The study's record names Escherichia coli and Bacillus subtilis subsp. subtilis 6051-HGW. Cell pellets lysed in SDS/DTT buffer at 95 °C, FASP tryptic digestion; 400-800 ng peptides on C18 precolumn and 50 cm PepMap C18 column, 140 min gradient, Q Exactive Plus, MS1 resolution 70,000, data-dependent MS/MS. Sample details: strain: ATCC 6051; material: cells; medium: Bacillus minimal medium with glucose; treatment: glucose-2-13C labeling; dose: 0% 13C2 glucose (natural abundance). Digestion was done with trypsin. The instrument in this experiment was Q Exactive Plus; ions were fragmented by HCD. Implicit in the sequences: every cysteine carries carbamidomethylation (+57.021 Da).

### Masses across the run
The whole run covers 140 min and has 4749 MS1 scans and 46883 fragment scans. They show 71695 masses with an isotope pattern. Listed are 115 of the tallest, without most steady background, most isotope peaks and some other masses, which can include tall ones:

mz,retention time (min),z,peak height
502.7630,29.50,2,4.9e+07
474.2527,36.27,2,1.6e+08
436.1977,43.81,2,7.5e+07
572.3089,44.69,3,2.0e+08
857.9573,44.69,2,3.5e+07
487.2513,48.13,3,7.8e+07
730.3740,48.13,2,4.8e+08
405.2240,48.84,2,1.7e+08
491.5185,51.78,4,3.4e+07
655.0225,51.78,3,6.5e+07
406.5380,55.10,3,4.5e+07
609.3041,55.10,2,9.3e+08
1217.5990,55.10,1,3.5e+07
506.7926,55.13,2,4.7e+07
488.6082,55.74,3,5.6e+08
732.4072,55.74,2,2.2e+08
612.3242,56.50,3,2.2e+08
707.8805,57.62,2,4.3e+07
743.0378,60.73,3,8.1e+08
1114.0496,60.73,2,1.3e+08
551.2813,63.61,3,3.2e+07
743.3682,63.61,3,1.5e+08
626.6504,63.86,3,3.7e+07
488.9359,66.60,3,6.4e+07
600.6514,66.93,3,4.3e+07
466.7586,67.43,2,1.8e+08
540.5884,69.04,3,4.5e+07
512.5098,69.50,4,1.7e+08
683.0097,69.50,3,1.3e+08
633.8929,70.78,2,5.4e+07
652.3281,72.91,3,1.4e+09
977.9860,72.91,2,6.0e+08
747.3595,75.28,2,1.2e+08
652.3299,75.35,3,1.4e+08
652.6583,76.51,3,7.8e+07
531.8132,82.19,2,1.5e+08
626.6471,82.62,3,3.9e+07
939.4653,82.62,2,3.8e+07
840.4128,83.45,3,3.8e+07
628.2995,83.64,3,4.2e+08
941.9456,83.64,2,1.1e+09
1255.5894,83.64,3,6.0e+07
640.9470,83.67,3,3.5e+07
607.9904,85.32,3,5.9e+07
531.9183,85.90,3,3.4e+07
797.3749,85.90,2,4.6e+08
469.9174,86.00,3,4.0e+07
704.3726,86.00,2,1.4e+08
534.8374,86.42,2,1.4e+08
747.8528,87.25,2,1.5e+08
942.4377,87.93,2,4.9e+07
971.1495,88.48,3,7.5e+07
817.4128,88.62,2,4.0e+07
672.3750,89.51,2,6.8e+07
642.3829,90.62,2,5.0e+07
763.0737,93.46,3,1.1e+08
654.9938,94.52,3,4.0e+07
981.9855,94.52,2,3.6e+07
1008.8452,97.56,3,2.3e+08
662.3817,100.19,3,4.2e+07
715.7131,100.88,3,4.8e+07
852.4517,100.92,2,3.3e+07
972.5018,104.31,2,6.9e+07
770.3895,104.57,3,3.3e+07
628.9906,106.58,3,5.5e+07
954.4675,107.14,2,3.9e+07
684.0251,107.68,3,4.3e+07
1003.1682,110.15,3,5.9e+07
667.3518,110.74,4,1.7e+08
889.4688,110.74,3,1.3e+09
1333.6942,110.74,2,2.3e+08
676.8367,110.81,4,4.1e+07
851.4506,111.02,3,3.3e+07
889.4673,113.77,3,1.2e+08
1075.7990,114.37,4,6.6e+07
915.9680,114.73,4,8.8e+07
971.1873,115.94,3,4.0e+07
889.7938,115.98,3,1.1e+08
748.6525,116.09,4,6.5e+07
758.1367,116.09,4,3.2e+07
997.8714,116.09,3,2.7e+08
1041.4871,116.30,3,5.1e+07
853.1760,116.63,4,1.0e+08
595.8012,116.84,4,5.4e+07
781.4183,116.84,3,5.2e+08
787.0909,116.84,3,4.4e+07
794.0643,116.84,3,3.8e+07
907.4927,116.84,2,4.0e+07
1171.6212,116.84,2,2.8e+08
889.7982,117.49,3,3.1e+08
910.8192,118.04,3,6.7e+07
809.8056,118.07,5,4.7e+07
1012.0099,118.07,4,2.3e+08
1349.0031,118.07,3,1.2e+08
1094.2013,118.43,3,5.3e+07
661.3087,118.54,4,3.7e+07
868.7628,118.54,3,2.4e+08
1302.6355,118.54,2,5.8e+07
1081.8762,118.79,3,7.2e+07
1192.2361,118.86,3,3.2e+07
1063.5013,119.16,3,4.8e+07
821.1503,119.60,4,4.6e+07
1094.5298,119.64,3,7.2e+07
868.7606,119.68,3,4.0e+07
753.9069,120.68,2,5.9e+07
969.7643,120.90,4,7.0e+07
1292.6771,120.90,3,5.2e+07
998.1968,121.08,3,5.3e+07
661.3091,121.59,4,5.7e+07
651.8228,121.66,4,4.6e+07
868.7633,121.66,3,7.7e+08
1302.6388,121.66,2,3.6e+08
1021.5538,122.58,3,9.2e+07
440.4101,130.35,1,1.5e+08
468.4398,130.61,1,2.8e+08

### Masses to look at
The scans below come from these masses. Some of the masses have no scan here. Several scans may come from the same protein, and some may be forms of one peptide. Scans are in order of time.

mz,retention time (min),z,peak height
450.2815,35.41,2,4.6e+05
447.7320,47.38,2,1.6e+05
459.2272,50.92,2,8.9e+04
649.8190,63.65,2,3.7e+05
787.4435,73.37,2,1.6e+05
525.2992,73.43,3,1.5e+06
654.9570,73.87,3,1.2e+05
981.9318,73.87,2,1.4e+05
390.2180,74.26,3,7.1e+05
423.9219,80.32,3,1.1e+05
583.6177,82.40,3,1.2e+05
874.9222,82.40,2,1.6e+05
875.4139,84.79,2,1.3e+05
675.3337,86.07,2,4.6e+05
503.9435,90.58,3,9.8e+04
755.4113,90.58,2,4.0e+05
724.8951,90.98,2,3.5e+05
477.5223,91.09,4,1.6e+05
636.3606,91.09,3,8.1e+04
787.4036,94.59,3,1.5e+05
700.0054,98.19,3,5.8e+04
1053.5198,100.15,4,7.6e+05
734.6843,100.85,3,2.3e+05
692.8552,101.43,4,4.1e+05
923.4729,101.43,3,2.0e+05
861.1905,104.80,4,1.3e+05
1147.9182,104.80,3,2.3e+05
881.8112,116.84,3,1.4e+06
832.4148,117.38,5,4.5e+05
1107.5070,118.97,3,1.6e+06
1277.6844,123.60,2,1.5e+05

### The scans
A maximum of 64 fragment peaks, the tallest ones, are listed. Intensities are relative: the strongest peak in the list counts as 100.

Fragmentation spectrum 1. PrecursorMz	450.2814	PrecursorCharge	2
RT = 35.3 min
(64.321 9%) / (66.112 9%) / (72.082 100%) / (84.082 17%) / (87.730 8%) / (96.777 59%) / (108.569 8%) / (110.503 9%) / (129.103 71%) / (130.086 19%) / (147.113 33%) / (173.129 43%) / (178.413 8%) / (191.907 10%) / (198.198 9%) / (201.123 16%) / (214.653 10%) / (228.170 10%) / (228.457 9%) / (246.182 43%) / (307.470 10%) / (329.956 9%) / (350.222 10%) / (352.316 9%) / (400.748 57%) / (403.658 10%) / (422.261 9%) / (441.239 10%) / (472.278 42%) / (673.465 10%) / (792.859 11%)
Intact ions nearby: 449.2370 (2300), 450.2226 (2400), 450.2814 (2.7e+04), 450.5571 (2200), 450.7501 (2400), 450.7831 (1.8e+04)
Proposed sequence: unassigned

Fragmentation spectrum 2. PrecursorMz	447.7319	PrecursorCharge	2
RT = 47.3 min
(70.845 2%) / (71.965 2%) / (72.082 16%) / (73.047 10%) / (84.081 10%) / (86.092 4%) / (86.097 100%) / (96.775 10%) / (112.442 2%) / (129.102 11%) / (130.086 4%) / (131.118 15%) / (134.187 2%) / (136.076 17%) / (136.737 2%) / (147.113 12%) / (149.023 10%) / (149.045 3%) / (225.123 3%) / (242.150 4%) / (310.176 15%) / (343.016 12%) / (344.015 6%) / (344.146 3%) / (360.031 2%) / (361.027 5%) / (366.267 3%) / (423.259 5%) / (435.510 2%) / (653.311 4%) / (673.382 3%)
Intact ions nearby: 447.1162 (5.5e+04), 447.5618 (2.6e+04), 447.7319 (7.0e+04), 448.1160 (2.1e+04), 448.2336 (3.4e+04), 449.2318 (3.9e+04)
Proposed sequence: LQDDIYK [fairly confident]
Protein: Acetyl-coenzyme A carboxylase carboxyl transferase subunit alpha (accA, O34847)
Ions assigned:
- K-NH3 immonium, 84.08
- L/I immonium, 86.10
- y1-H2O, 129.10
- y1-NH3, 130.09
- Y immonium, 136.08
- y1, 147.11
- b2-NH3, 225.12
- b2, 242.15
- y2, 310.18
- internal DDI, 344.15
- y3, 423.26
- y5, 653.31

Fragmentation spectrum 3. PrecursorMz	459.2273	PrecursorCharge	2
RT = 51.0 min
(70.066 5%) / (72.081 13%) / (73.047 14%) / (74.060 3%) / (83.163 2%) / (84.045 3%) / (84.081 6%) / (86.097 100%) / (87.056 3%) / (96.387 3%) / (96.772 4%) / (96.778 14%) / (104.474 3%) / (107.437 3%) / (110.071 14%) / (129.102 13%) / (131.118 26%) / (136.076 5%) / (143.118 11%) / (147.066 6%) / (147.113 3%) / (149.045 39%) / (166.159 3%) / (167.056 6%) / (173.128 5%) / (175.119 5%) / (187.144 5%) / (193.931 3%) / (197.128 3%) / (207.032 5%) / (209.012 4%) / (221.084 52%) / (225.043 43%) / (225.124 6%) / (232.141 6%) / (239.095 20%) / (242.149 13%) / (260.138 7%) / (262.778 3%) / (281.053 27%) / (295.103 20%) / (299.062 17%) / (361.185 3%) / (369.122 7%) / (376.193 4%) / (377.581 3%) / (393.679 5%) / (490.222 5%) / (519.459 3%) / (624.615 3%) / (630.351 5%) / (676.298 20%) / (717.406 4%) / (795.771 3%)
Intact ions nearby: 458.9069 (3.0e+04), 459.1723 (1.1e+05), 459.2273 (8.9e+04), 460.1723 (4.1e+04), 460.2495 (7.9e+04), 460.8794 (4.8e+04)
Proposed sequence: LQWEEGR [confident]
Protein: Uncharacterized protein YtmB (ytmB, O34365)
Ions assigned:
- E-H2O immonium, 84.05
- L/I immonium, 86.10
- y1, 175.12
- b2-NH3, 225.12
- y2, 232.14
- b2, 242.15
- y3, 361.19
- y6-H2O++, 393.68
- y4, 490.22
- y5, 676.30

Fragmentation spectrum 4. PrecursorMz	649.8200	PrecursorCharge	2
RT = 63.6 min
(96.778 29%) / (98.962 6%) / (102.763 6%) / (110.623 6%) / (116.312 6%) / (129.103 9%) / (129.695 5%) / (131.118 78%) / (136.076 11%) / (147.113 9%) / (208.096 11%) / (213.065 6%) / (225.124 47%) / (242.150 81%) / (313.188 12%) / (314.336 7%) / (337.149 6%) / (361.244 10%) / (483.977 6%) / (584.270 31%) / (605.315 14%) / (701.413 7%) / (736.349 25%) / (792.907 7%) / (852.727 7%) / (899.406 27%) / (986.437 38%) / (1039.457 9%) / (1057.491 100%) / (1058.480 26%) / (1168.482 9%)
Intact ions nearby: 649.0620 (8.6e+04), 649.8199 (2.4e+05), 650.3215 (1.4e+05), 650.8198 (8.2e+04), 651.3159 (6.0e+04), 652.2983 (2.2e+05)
Proposed sequence: LQASYMDETLK [confident]
Protein: Acetyl-coenzyme A carboxylase carboxyl transferase subunit alpha (accA, O34847)
Ions assigned:
- y1-H2O, 129.10
- Y immonium, 136.08
- y1, 147.11
- b2-NH3, 225.12
- b2, 242.15
- b3, 313.19
- y3, 361.24
- y10-H2O++, 584.27
- y5, 605.32
- y6, 736.35
- y7, 899.41
- y8, 986.44
- b9, 1039.46
- y9, 1057.49

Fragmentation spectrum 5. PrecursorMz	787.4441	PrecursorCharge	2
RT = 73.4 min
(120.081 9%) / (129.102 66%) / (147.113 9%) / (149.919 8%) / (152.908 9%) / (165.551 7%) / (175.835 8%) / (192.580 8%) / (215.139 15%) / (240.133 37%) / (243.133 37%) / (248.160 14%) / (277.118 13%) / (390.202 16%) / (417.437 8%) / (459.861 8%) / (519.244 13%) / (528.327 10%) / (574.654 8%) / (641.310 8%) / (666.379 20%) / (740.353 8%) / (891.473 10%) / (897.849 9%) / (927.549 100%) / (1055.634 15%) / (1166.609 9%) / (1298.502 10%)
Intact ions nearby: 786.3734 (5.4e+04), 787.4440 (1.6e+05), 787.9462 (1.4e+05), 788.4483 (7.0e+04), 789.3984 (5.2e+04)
Proposed sequence: LEFEKPVIELQTK [confident]
Protein: Acetyl-coenzyme A carboxylase carboxyl transferase subunit alpha (accA, O34847)
Ions assigned:
- F immonium, 120.08
- y1-H2O, 129.10
- y1, 147.11
- a2, 215.14
- b2, 243.13
- y2, 248.16
- internal EF, 277.12
- b3, 390.20
- b4, 519.24
- y9++, 528.33
- y11++, 666.38
- y8, 927.55
- y9, 1055.63

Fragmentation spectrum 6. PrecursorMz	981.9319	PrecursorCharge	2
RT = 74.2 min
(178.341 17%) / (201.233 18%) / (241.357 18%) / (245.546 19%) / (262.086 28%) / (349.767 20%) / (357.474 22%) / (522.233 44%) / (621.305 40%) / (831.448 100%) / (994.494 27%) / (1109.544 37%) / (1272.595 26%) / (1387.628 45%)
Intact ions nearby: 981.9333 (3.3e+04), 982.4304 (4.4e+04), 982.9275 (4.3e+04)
Proposed sequence: TCSNIDYDYPIVCTGGK [confident]
Protein: Actin-like protein N-terminal domain-containing protein (B4U62_22515, O52947)
Ions assigned:
- b2, 262.09
- y5, 522.23
- y6, 621.31
- y8, 831.45
- y9, 994.49
- y10, 1109.54
- y11, 1272.60
- y12, 1387.63

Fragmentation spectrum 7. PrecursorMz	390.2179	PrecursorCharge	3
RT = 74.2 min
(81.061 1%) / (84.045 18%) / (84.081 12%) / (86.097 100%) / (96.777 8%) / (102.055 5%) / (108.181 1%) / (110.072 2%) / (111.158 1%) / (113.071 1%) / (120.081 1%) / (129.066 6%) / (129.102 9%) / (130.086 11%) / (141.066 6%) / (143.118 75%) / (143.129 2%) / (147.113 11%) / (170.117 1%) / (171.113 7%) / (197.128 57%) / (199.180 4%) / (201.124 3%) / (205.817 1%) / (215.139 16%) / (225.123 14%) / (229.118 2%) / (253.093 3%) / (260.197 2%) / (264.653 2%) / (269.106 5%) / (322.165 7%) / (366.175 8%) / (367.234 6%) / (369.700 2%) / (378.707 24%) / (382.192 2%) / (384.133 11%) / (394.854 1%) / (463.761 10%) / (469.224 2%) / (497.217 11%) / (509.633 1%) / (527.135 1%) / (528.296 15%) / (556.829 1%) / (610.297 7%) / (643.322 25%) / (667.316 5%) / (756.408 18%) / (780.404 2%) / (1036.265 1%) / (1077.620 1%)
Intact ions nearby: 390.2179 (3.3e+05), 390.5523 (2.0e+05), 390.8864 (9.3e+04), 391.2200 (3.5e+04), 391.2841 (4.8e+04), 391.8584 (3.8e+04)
Proposed sequence: ELGIIDHMIK [confident]
Protein: Acetyl-coenzyme A carboxylase carboxyl transferase subunit alpha (accA, O34847)
Ions assigned:
- E-H2O immonium, 84.05
- K-NH3 immonium, 84.08
- L/I immonium, 86.10
- a1, 102.06
- H immonium, 110.07
- y1-H2O, 129.10
- y1-NH3, 130.09
- internal LG-CO, 143.12
- y1, 147.11
- internal LG, 171.11
- internal ID-CO, 201.12
- a2, 215.14
- b2-H2O, 225.12
- internal ID, 229.12
- internal DH, 253.09
- y2, 260.20
- y4++, 264.65
- internal HM, 269.11
- y5++, 322.17
- internal IDH, 366.18
- y6-H2O++, 369.70
- y6++, 378.71
- internal HMI, 382.19
- internal DHM, 384.13
- y8++, 463.76
- internal IDHM, 497.22
- y4, 528.30
- y5, 643.32
- y6, 756.41

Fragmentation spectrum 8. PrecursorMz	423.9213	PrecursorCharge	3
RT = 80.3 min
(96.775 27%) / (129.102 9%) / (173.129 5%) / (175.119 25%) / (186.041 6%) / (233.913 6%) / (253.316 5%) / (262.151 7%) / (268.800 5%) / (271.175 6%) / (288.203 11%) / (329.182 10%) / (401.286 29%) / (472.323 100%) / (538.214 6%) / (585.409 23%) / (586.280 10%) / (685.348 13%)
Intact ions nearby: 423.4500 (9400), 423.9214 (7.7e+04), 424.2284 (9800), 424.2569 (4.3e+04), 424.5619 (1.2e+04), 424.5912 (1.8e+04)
Proposed sequence: LNKDDVLAILR [confident]
Protein: Probable NADH-dependent butanol dehydrogenase 2 (yugK, O05240)
Ions assigned:
- y1, 175.12
- y2-NH3, 271.18
- y2, 288.20
- y3, 401.29
- y4, 472.32
- y5, 585.41
- b5, 586.28
- b6, 685.35

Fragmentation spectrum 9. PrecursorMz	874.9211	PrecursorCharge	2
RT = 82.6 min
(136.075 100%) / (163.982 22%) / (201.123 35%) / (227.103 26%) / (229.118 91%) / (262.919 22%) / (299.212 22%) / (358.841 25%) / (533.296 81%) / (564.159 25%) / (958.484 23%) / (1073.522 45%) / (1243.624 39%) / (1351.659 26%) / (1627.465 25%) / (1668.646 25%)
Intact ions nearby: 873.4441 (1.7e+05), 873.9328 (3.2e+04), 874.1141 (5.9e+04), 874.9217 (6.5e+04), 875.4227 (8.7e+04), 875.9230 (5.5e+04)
Proposed sequence: VEYNGLDYYVGETVK [fairly confident]
Protein: Actin-like protein N-terminal domain-containing protein (B4U62_22515, O52947)
Ions assigned:
- Y immonium, 136.08
- a2, 201.12
- b2, 229.12
- y5, 533.30
- y8, 958.48
- y9, 1073.52
- y11, 1243.62

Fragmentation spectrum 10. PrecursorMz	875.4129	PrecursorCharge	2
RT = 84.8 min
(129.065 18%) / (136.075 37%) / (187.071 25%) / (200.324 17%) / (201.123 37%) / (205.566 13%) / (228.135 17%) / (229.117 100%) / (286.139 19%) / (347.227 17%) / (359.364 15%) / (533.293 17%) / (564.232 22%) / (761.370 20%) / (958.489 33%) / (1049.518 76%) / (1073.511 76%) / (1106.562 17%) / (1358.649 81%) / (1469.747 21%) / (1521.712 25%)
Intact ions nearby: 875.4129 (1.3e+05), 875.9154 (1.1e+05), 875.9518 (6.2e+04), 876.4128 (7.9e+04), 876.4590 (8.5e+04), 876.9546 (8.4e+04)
Compared with scan 9, the neutral mass is about 0.98 Da heavier. Recurring here: scan 9's b2, y5, y8 and y9.
Proposed sequence: VEYN[+0.9840]GLDYYVGETVK [confident]
Protein: Actin-like protein N-terminal domain-containing protein (B4U62_22515, O52947)
Ions assigned:
- Y immonium, 136.08
- internal GE, 187.07
- a2, 201.12
- b2, 229.12
- internal N[+0.9840]GL, 286.14
- y3, 347.23
- y5, 533.29
- b5, 564.23
- y8, 958.49
- y9, 1073.51
- y12, 1358.65
- y13, 1521.71

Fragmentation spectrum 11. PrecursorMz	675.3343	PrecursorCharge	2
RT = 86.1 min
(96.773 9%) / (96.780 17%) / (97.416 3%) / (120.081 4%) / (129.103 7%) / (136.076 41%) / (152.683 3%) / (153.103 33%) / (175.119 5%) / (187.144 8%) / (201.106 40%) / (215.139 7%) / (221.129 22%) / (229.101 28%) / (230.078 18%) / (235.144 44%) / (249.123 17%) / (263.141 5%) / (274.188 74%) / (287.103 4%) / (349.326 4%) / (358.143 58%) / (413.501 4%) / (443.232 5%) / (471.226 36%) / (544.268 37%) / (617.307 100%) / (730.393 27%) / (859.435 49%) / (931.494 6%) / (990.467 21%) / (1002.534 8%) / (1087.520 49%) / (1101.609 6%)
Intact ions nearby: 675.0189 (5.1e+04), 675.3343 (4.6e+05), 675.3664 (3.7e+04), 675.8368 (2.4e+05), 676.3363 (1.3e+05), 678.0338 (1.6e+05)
Proposed sequence: VYPMEIPMDVR [confident]
Protein: Uncharacterized protein YtmB (ytmB, O34365)
Ions assigned:
- Y immonium, 136.08
- y1, 175.12
- internal PM-CO, 201.11
- internal PM, 229.10
- a2, 235.14
- b2, 263.14
- y2, 274.19
- internal PME, 358.14
- internal PMEI, 471.23
- y9++, 544.27
- y5, 617.31
- y6, 730.39
- y7, 859.44
- y9, 1087.52

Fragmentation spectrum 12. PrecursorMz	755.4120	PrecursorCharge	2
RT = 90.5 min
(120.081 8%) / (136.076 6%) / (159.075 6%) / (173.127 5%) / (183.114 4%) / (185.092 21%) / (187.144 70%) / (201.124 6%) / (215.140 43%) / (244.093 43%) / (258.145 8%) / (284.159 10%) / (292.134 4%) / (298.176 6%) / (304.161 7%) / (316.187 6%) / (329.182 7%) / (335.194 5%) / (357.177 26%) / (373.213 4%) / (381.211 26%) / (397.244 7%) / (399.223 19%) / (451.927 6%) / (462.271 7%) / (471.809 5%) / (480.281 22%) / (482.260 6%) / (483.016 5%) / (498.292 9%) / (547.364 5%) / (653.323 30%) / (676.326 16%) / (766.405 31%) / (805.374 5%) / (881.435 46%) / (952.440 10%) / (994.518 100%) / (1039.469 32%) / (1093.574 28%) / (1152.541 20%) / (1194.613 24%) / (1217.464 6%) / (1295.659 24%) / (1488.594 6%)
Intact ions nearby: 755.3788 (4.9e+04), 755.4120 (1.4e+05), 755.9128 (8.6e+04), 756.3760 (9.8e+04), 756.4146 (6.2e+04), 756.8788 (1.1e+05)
Proposed sequence: TLTTVIDIGNFSTK [confident]
Protein: Actin-like protein N-terminal domain-containing protein (B4U62_22515, O52947)
Ions assigned:
- F immonium, 120.08
- internal TV-CO, 173.13
- internal TV-H2O, 183.11
- a2, 187.14
- internal TV, 201.12
- b2, 215.14
- b3-H2O, 298.18
- b3, 316.19
- y3, 335.19
- b4-H2O, 399.22
- y4, 482.26
- b5-H2O, 498.29
- y6, 653.32
- y7, 766.41
- y8, 881.44
- y9, 994.52
- y10, 1093.57
- y11, 1194.61
- y12, 1295.66

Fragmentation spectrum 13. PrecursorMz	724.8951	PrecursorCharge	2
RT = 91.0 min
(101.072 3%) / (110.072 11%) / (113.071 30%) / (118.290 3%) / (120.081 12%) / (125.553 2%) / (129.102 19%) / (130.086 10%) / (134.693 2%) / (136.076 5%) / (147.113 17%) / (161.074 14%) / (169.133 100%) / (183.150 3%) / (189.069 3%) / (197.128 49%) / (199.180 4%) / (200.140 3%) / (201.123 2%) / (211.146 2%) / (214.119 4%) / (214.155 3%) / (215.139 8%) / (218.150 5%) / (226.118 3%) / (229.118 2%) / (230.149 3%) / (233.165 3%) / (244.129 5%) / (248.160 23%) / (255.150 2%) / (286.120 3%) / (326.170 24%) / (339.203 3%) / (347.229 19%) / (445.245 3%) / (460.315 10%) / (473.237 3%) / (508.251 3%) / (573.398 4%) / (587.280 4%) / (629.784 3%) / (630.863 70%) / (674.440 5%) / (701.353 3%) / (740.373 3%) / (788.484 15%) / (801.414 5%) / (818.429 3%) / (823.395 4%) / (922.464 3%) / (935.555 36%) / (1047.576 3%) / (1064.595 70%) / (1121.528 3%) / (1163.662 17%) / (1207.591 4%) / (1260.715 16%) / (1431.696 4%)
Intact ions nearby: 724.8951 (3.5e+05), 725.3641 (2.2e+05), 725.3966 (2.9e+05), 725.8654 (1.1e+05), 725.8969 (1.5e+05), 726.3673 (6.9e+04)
Proposed sequence: GMPVEFNTLIVTK [confident]
Protein: Uncharacterized protein YtmB (ytmB, O34365)
Ions assigned:
- F immonium, 120.08
- y1-H2O, 129.10
- y1-NH3, 130.09
- y1, 147.11
- a2, 161.07
- internal PV-CO, 169.13
- b2, 189.07
- internal PV, 197.13
- internal VT, 201.12
- internal TL, 215.14
- internal VE, 229.12
- y2-H2O, 230.15
- y2, 248.16
- b3, 286.12
- internal PVE, 326.17
- y3, 347.23
- y4, 460.32
- internal PVEF, 473.24
- y5, 573.40
- internal PVEFN, 587.28
- y11++, 630.86
- y6, 674.44
- y7, 788.48
- y8, 935.56
- y9-NH3, 1047.58
- y9, 1064.60
- y10, 1163.66
- y11, 1260.72

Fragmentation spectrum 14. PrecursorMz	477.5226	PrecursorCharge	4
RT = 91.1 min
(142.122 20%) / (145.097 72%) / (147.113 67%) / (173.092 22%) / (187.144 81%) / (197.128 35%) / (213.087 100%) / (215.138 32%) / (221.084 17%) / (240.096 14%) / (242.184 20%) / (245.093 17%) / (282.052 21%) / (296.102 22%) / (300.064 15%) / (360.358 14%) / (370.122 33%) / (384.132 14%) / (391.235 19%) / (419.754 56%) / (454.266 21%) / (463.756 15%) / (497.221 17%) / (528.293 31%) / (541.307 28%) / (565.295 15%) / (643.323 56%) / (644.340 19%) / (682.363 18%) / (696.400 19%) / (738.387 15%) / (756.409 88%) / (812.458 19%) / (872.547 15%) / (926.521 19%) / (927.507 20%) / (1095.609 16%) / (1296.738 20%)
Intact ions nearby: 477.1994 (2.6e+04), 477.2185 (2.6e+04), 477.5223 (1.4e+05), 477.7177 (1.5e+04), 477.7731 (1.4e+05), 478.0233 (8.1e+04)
Compared with scan 7, the neutral mass is about 738.43 Da heavier. Recurring here: scan 7's y1, y4, y5, y6 and y8++.
Proposed sequence: ITAPDLKELGIIDHMIK [confident]
Protein: Acetyl-coenzyme A carboxylase carboxyl transferase subunit alpha (accA, O34847)
Ions assigned:
- internal TA-CO, 145.10
- y1, 147.11
- internal TA, 173.09
- a2, 187.14
- b2-H2O, 197.13
- internal PD, 213.09
- b2, 215.14
- y2-H2O, 242.18
- internal DHM, 384.13
- y3, 391.24
- internal PDLK, 454.27
- y8++, 463.76
- internal IDHM, 497.22
- y4, 528.29
- y14+++, 541.31
- y5, 643.32
- y12-H2O++, 696.40
- y6-H2O, 738.39
- y6, 756.41
- y8, 926.52
- y11, 1296.74

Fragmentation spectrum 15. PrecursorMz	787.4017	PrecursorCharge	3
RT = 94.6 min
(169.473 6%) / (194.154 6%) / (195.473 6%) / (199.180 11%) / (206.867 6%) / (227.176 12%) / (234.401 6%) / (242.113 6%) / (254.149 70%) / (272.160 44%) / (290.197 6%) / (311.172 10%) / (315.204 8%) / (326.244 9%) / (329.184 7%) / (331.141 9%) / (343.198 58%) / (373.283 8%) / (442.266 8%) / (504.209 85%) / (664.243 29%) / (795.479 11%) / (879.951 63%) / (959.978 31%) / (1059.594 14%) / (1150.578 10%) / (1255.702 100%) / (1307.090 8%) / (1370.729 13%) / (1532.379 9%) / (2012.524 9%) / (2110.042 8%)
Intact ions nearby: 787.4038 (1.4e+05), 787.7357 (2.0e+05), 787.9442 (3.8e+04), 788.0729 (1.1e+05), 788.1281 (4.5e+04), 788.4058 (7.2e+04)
Proposed sequence: ASIAVCPGSFDPVTYGHLDIIK [fairly confident]
Protein: Phosphopantetheine adenylyltransferase (coaD, O34797)
Ions assigned:
- internal II-CO, 199.18
- internal II, 227.18
- internal PGS, 242.11
- b3-H2O, 254.15
- b3, 272.16
- a4, 315.20
- b4, 343.20
- y3, 373.28
- b5, 442.27
- internal PGSFD, 504.21
- y7, 795.48
- y16++, 879.95
- y17++, 959.98
- y9, 1059.59
- y11, 1255.70
- y12, 1370.73

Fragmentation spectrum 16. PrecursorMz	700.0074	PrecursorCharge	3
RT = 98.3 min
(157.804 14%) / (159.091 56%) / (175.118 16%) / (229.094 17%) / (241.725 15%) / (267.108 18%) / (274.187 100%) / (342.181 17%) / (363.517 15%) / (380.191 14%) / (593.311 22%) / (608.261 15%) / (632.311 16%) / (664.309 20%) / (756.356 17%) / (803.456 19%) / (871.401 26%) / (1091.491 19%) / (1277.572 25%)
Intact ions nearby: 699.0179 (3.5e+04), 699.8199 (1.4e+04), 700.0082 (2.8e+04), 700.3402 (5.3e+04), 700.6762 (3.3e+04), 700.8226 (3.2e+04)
Proposed sequence: EHLLQTVWGYDYFGDVR [confident]
Protein: Transcriptional regulatory protein WalR (walR, P37478)
Ions assigned:
- W immonium, 159.09
- y1, 175.12
- b2, 267.11
- y2, 274.19
- b3, 380.19
- y5, 593.31
- y6, 756.36
- b7-H2O, 803.46
- y7, 871.40
- y9, 1091.49
- y10, 1277.57

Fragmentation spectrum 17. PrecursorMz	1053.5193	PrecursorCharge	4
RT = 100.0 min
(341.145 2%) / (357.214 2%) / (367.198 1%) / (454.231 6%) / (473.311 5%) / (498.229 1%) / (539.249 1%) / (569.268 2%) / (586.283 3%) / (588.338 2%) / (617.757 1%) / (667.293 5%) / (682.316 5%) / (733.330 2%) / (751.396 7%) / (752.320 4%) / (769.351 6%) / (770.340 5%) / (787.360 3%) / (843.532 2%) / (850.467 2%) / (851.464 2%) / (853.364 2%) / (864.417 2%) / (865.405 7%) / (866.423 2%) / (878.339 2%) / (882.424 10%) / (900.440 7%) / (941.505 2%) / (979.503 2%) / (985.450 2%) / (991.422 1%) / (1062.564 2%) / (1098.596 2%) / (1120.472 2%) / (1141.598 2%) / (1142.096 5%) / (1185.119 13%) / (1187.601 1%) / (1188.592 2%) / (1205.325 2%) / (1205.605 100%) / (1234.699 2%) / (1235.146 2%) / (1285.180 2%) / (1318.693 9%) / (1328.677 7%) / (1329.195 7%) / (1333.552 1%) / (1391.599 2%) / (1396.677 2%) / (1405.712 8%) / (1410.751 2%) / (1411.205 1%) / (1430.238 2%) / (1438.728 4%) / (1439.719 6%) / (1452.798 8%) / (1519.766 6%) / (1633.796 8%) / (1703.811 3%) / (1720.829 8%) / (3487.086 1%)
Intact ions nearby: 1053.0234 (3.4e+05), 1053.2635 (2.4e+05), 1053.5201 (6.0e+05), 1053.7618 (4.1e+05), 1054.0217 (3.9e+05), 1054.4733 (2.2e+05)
Proposed sequence: AEEMKECLENVGYSTVSSAELGEDKPSYYVNSVGLLLK selected as M+2 [fairly confident]
Protein: Actin-like protein N-terminal domain-containing protein (B4U62_22515, O52947)
Ions assigned:
- b10++, 617.76
- b11++, 667.29
- y8, 843.53
- b7, 878.34
- y17++, 941.51
- b8, 991.42
- y19++, 1062.56
- b9, 1120.47
- y21++, 1141.60
- y21++ M+1, 1142.10
- y22++, 1185.12
- y24++, 1285.18
- y25++, 1328.68
- y27-NH3++, 1430.24
- y27++, 1438.73
- y13, 1452.80

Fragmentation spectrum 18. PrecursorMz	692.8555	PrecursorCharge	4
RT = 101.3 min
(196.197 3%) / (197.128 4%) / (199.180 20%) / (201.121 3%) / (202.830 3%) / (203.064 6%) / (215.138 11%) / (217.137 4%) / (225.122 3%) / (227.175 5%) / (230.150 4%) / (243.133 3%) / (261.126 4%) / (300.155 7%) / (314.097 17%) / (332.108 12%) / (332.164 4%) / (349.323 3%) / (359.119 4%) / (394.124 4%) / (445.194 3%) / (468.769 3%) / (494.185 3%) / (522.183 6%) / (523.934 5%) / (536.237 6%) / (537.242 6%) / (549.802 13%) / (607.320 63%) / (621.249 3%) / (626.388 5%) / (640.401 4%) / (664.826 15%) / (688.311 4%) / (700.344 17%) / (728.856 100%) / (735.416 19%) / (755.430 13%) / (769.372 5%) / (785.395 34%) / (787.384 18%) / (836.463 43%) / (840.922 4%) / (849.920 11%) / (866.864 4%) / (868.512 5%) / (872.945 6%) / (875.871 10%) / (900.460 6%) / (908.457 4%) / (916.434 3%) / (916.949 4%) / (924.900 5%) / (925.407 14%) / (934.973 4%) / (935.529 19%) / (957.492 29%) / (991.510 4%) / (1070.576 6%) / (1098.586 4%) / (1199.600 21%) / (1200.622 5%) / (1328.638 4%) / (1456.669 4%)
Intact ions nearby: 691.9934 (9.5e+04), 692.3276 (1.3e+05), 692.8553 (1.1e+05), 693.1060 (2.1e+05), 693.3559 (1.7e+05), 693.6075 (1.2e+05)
Proposed sequence: DSEIDKVIGLEIGADDYVTKPFSTR [confident]
Protein: Transcriptional regulatory protein WalR (walR, P37478)
Ions assigned:
- internal VT, 201.12
- b2, 203.06
- internal EI-CO, 215.14
- internal EI-H2O, 225.12
- internal TK, 230.15
- internal EI, 243.13
- internal GLE, 300.16
- b3-H2O, 314.10
- b3, 332.11
- internal GADD, 359.12
- internal DDY, 394.12
- b4, 445.19
- y14+++, 523.93
- y9++, 549.80
- y5, 607.32
- y11++, 664.83
- b6, 688.31
- y12++, 700.34
- y13++, 728.86
- y6, 735.42
- b7-H2O, 769.37
- y14++, 785.40
- b7, 787.38
- y7, 836.46
- y15-H2O++, 840.92
- y15++, 849.92
- b8, 900.46
- y17++, 934.97
- y8, 935.53
- b9, 957.49
- y18++, 991.51
- b10, 1070.58
- y9, 1098.59
- b11, 1199.60
- y11, 1328.64

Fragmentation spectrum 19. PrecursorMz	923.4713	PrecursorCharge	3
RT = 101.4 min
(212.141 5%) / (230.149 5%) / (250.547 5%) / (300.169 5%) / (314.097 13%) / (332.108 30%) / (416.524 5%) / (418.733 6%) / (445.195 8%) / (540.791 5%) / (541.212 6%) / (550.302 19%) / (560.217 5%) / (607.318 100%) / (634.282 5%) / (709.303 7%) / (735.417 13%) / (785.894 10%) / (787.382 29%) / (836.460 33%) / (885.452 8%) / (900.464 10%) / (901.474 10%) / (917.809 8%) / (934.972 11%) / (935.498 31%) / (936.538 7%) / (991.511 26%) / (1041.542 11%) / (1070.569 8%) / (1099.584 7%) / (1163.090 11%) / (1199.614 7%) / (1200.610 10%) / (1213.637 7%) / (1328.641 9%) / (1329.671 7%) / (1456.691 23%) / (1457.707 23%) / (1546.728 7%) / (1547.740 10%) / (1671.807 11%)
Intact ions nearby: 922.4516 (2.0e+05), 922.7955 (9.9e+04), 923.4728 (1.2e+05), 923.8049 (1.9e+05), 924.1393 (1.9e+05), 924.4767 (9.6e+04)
Same neutral mass as scan 18, in a different charge state and at about the same time. Recurring here: scan 18's b10, b11, y5, y6, y7, y11, y17++ and y18++.
Proposed sequence: DSEIDKVIGLEIGADDYVTKPFSTR [confident]
Protein: Transcriptional regulatory protein WalR (walR, P37478)
Ions assigned:
- internal TK-H2O, 212.14
- internal TK, 230.15
- b3-H2O, 314.10
- b3, 332.11
- y7++, 418.73
- b4, 445.20
- y9-H2O++, 540.79
- b5, 560.22
- y5, 607.32
- y6, 735.42
- b7, 787.38
- y7, 836.46
- b8, 900.46
- b8 M+1, 901.47
- y17++, 934.97
- y18++, 991.51
- b10, 1070.57
- b11, 1199.61
- b11 M+1, 1200.61
- y11, 1328.64
- y13, 1456.69
- y13 M+1, 1457.71

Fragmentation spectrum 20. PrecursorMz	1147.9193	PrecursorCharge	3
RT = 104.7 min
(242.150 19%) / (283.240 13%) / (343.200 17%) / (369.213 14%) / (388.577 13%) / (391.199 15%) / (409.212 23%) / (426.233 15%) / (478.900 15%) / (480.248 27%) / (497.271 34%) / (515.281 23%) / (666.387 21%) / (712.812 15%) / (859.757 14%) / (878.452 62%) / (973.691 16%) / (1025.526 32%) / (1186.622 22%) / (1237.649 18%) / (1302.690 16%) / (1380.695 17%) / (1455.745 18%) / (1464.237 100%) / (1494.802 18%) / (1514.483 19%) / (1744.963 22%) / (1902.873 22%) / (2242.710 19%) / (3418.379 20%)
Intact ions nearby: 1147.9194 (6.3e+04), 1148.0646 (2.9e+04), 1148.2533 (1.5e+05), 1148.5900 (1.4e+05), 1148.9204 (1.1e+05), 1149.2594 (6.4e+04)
Proposed sequence: QLTTAPAEEEPSSNEIHIGSLVIFPDAYVVSK [fairly confident]
Protein: Transcriptional regulatory protein WalR (walR, P37478)
Ions assigned:
- b2, 242.15
- b3, 343.20
- b4-H2O, 426.23
- b5-H2O, 497.27
- b5, 515.28
- y6, 666.39
- y8, 878.45
- y9, 1025.53
- y22++, 1186.62
- y27-NH3++, 1455.75
- y27++, 1464.24
- y14, 1494.80
- y16, 1744.96

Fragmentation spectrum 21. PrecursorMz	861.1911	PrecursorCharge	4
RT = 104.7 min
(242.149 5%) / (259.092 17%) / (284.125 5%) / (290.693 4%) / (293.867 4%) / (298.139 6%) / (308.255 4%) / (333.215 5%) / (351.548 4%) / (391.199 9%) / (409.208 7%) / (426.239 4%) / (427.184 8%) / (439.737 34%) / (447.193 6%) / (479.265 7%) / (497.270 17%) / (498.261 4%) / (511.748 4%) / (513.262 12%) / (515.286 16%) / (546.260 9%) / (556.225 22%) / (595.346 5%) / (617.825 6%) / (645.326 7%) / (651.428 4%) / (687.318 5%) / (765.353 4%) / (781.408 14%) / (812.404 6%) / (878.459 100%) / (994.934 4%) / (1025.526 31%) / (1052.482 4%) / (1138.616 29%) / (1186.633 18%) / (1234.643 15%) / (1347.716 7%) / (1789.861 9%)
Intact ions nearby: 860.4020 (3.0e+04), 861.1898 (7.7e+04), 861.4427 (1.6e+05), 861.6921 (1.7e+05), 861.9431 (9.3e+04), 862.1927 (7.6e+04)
Same neutral mass as scan 20, in a different charge state and at about the same time. Recurring here: that scan's b2, b5, y8, y9 and y22++.
Proposed sequence: QLTTAPAEEEPSSNEIHIGSLVIFPDAYVVSK [fairly confident]
Protein: Transcriptional regulatory protein WalR (walR, P37478)
Ions assigned:
- b2, 242.15
- internal EE, 259.09
- internal PDA, 284.13
- internal PAE, 298.14
- y3, 333.22
- b4-H2O, 426.24
- internal PAEE, 427.18
- y8++, 439.74
- b5-H2O, 497.27
- b5-NH3, 498.26
- y9++, 513.26
- b5, 515.29
- internal PAEEE, 556.23
- y5, 595.35
- internal PDAYVV, 645.33
- y7, 781.41
- b8, 812.40
- y8, 878.46
- y9, 1025.53
- b10-H2O, 1052.48
- y10, 1138.62
- y22++, 1186.63

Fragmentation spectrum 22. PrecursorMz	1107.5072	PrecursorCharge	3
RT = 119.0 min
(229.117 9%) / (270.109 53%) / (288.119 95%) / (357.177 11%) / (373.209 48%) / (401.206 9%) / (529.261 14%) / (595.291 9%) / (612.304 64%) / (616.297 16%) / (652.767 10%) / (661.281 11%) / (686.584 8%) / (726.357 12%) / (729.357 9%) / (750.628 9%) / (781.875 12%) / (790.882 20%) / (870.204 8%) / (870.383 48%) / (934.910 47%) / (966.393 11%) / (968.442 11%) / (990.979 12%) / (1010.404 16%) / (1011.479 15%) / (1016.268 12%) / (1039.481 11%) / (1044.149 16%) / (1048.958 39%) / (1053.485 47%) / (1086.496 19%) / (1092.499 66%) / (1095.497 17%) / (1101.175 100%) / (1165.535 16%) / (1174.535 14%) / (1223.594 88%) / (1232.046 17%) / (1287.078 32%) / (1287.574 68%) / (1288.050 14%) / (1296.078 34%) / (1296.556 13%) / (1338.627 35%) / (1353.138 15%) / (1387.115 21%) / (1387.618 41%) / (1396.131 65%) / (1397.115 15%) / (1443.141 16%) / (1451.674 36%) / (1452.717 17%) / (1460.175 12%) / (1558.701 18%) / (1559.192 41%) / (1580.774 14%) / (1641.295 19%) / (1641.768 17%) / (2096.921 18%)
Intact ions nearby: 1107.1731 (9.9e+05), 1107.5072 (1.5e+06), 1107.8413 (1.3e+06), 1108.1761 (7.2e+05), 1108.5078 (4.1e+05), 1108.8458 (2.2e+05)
Proposed sequence: unidentified

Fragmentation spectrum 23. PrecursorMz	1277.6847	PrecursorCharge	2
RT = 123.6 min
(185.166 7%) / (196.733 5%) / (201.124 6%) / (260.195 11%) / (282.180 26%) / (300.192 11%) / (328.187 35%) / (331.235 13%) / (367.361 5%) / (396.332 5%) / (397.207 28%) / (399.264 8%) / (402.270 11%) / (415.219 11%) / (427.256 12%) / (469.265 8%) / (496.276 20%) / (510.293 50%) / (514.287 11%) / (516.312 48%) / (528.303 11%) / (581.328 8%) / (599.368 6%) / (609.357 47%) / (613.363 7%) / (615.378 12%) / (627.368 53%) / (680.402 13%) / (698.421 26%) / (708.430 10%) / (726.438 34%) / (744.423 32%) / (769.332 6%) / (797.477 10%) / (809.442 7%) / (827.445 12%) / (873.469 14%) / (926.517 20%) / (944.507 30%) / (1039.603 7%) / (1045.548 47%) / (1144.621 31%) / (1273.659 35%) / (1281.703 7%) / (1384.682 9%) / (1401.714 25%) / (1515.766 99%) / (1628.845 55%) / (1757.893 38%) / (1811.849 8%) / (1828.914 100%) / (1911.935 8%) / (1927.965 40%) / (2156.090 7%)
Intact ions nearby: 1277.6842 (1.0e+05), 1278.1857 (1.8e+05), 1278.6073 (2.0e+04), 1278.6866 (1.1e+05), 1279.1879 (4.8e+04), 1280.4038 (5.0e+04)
Proposed sequence: AAETM[+15.9949]KITAPDLKELGIIDHMIK [tentative]
Protein: Acetyl-coenzyme A carboxylase carboxyl transferase subunit alpha (accA, O34847), if the peptide is right
Ions assigned:
- y2, 260.20
- y4, 528.30
- y8, 926.52
- y9, 1039.60
- b14, 1515.77
- b15, 1628.85

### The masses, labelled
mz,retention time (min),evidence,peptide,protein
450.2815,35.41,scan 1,not assigned,-
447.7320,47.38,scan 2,LQDDIYK,accA
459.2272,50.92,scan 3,LQWEEGR,ytmB
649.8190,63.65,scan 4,LQASYMDETLK,accA
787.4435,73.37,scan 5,LEFEKPVIELQTK,accA
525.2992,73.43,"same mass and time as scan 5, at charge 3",LEFEKPVIELQTK,accA
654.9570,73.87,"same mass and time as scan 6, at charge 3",TCSNIDYDYPIVCTGGK,Actin-like protein N-terminal domain-containing protein (O52947)
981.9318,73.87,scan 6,TCSNIDYDYPIVCTGGK,Actin-like protein N-terminal domain-containing protein (O52947)
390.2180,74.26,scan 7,ELGIIDHMIK,accA
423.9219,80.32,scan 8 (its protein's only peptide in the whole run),LNKDDVLAILR,yugK (rests on one peptide)
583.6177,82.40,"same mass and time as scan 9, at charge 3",VEYNGLDYYVGETVK,Actin-like protein N-terminal domain-containing protein (O52947)
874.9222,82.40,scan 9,VEYNGLDYYVGETVK,Actin-like protein N-terminal domain-containing protein (O52947)
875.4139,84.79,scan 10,VEYN[+0.9840]GLDYYVGETVK,Actin-like protein N-terminal domain-containing protein (O52947)
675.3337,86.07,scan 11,VYPMEIPMDVR,ytmB
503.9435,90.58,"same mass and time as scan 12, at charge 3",TLTTVIDIGNFSTK,Actin-like protein N-terminal domain-containing protein (O52947)
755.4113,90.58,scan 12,TLTTVIDIGNFSTK,Actin-like protein N-terminal domain-containing protein (O52947)
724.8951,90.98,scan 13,GMPVEFNTLIVTK,ytmB
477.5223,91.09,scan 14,ITAPDLKELGIIDHMIK,accA
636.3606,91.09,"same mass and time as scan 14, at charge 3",ITAPDLKELGIIDHMIK,accA
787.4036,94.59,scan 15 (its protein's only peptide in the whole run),ASIAVCPGSFDPVTYGHLDIIK,coaD (rests on one peptide)
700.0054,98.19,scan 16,EHLLQTVWGYDYFGDVR,walR
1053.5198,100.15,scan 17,AEEMKECLENVGYSTVSSAELGEDKPSYYVNSVGLLLK selected as M+2,Actin-like protein N-terminal domain-containing protein (O52947)
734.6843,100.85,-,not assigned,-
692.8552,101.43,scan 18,DSEIDKVIGLEIGADDYVTKPFSTR,walR
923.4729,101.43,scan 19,DSEIDKVIGLEIGADDYVTKPFSTR,walR
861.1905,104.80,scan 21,QLTTAPAEEEPSSNEIHIGSLVIFPDAYVVSK,walR
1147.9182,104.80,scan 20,QLTTAPAEEEPSSNEIHIGSLVIFPDAYVVSK,walR
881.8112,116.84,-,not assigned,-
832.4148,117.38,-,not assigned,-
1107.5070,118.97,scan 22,not assigned,-
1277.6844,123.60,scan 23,AAETM[+15.9949]KITAPDLKELGIIDHMIK (uncertain),"accA, if the peptide is right"

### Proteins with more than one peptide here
- Scans 2, 4, 5, 7 and 14: 5 peptides of Acetyl-coenzyme A carboxylase carboxyl transferase subunit alpha (accA, O34847). These scans cover residues 5-17, 46-52, 249-265 and 277-287 of its 325 residues. Scan 23 may belong here too.
- Scans 3, 11 and 13: 3 peptides of Uncharacterized protein YtmB (ytmB, O34365). These scans cover residues 2-14, 34-44 and 60-66 of its 80 residues.
- Scans 6, 9, 10, 12 and 17: 4 peptides of Actin-like protein N-terminal domain-containing protein (B4U62_22515, O52947). These scans cover residues 2-15, 48-62 and 211-265 of its 275 residues.
- Scans 16, 18, 19, 20 and 21: 3 peptides of Transcriptional regulatory protein WalR (walR, P37478). These scans cover residues 83-107, 120-151 and 180-196 of its 235 residues.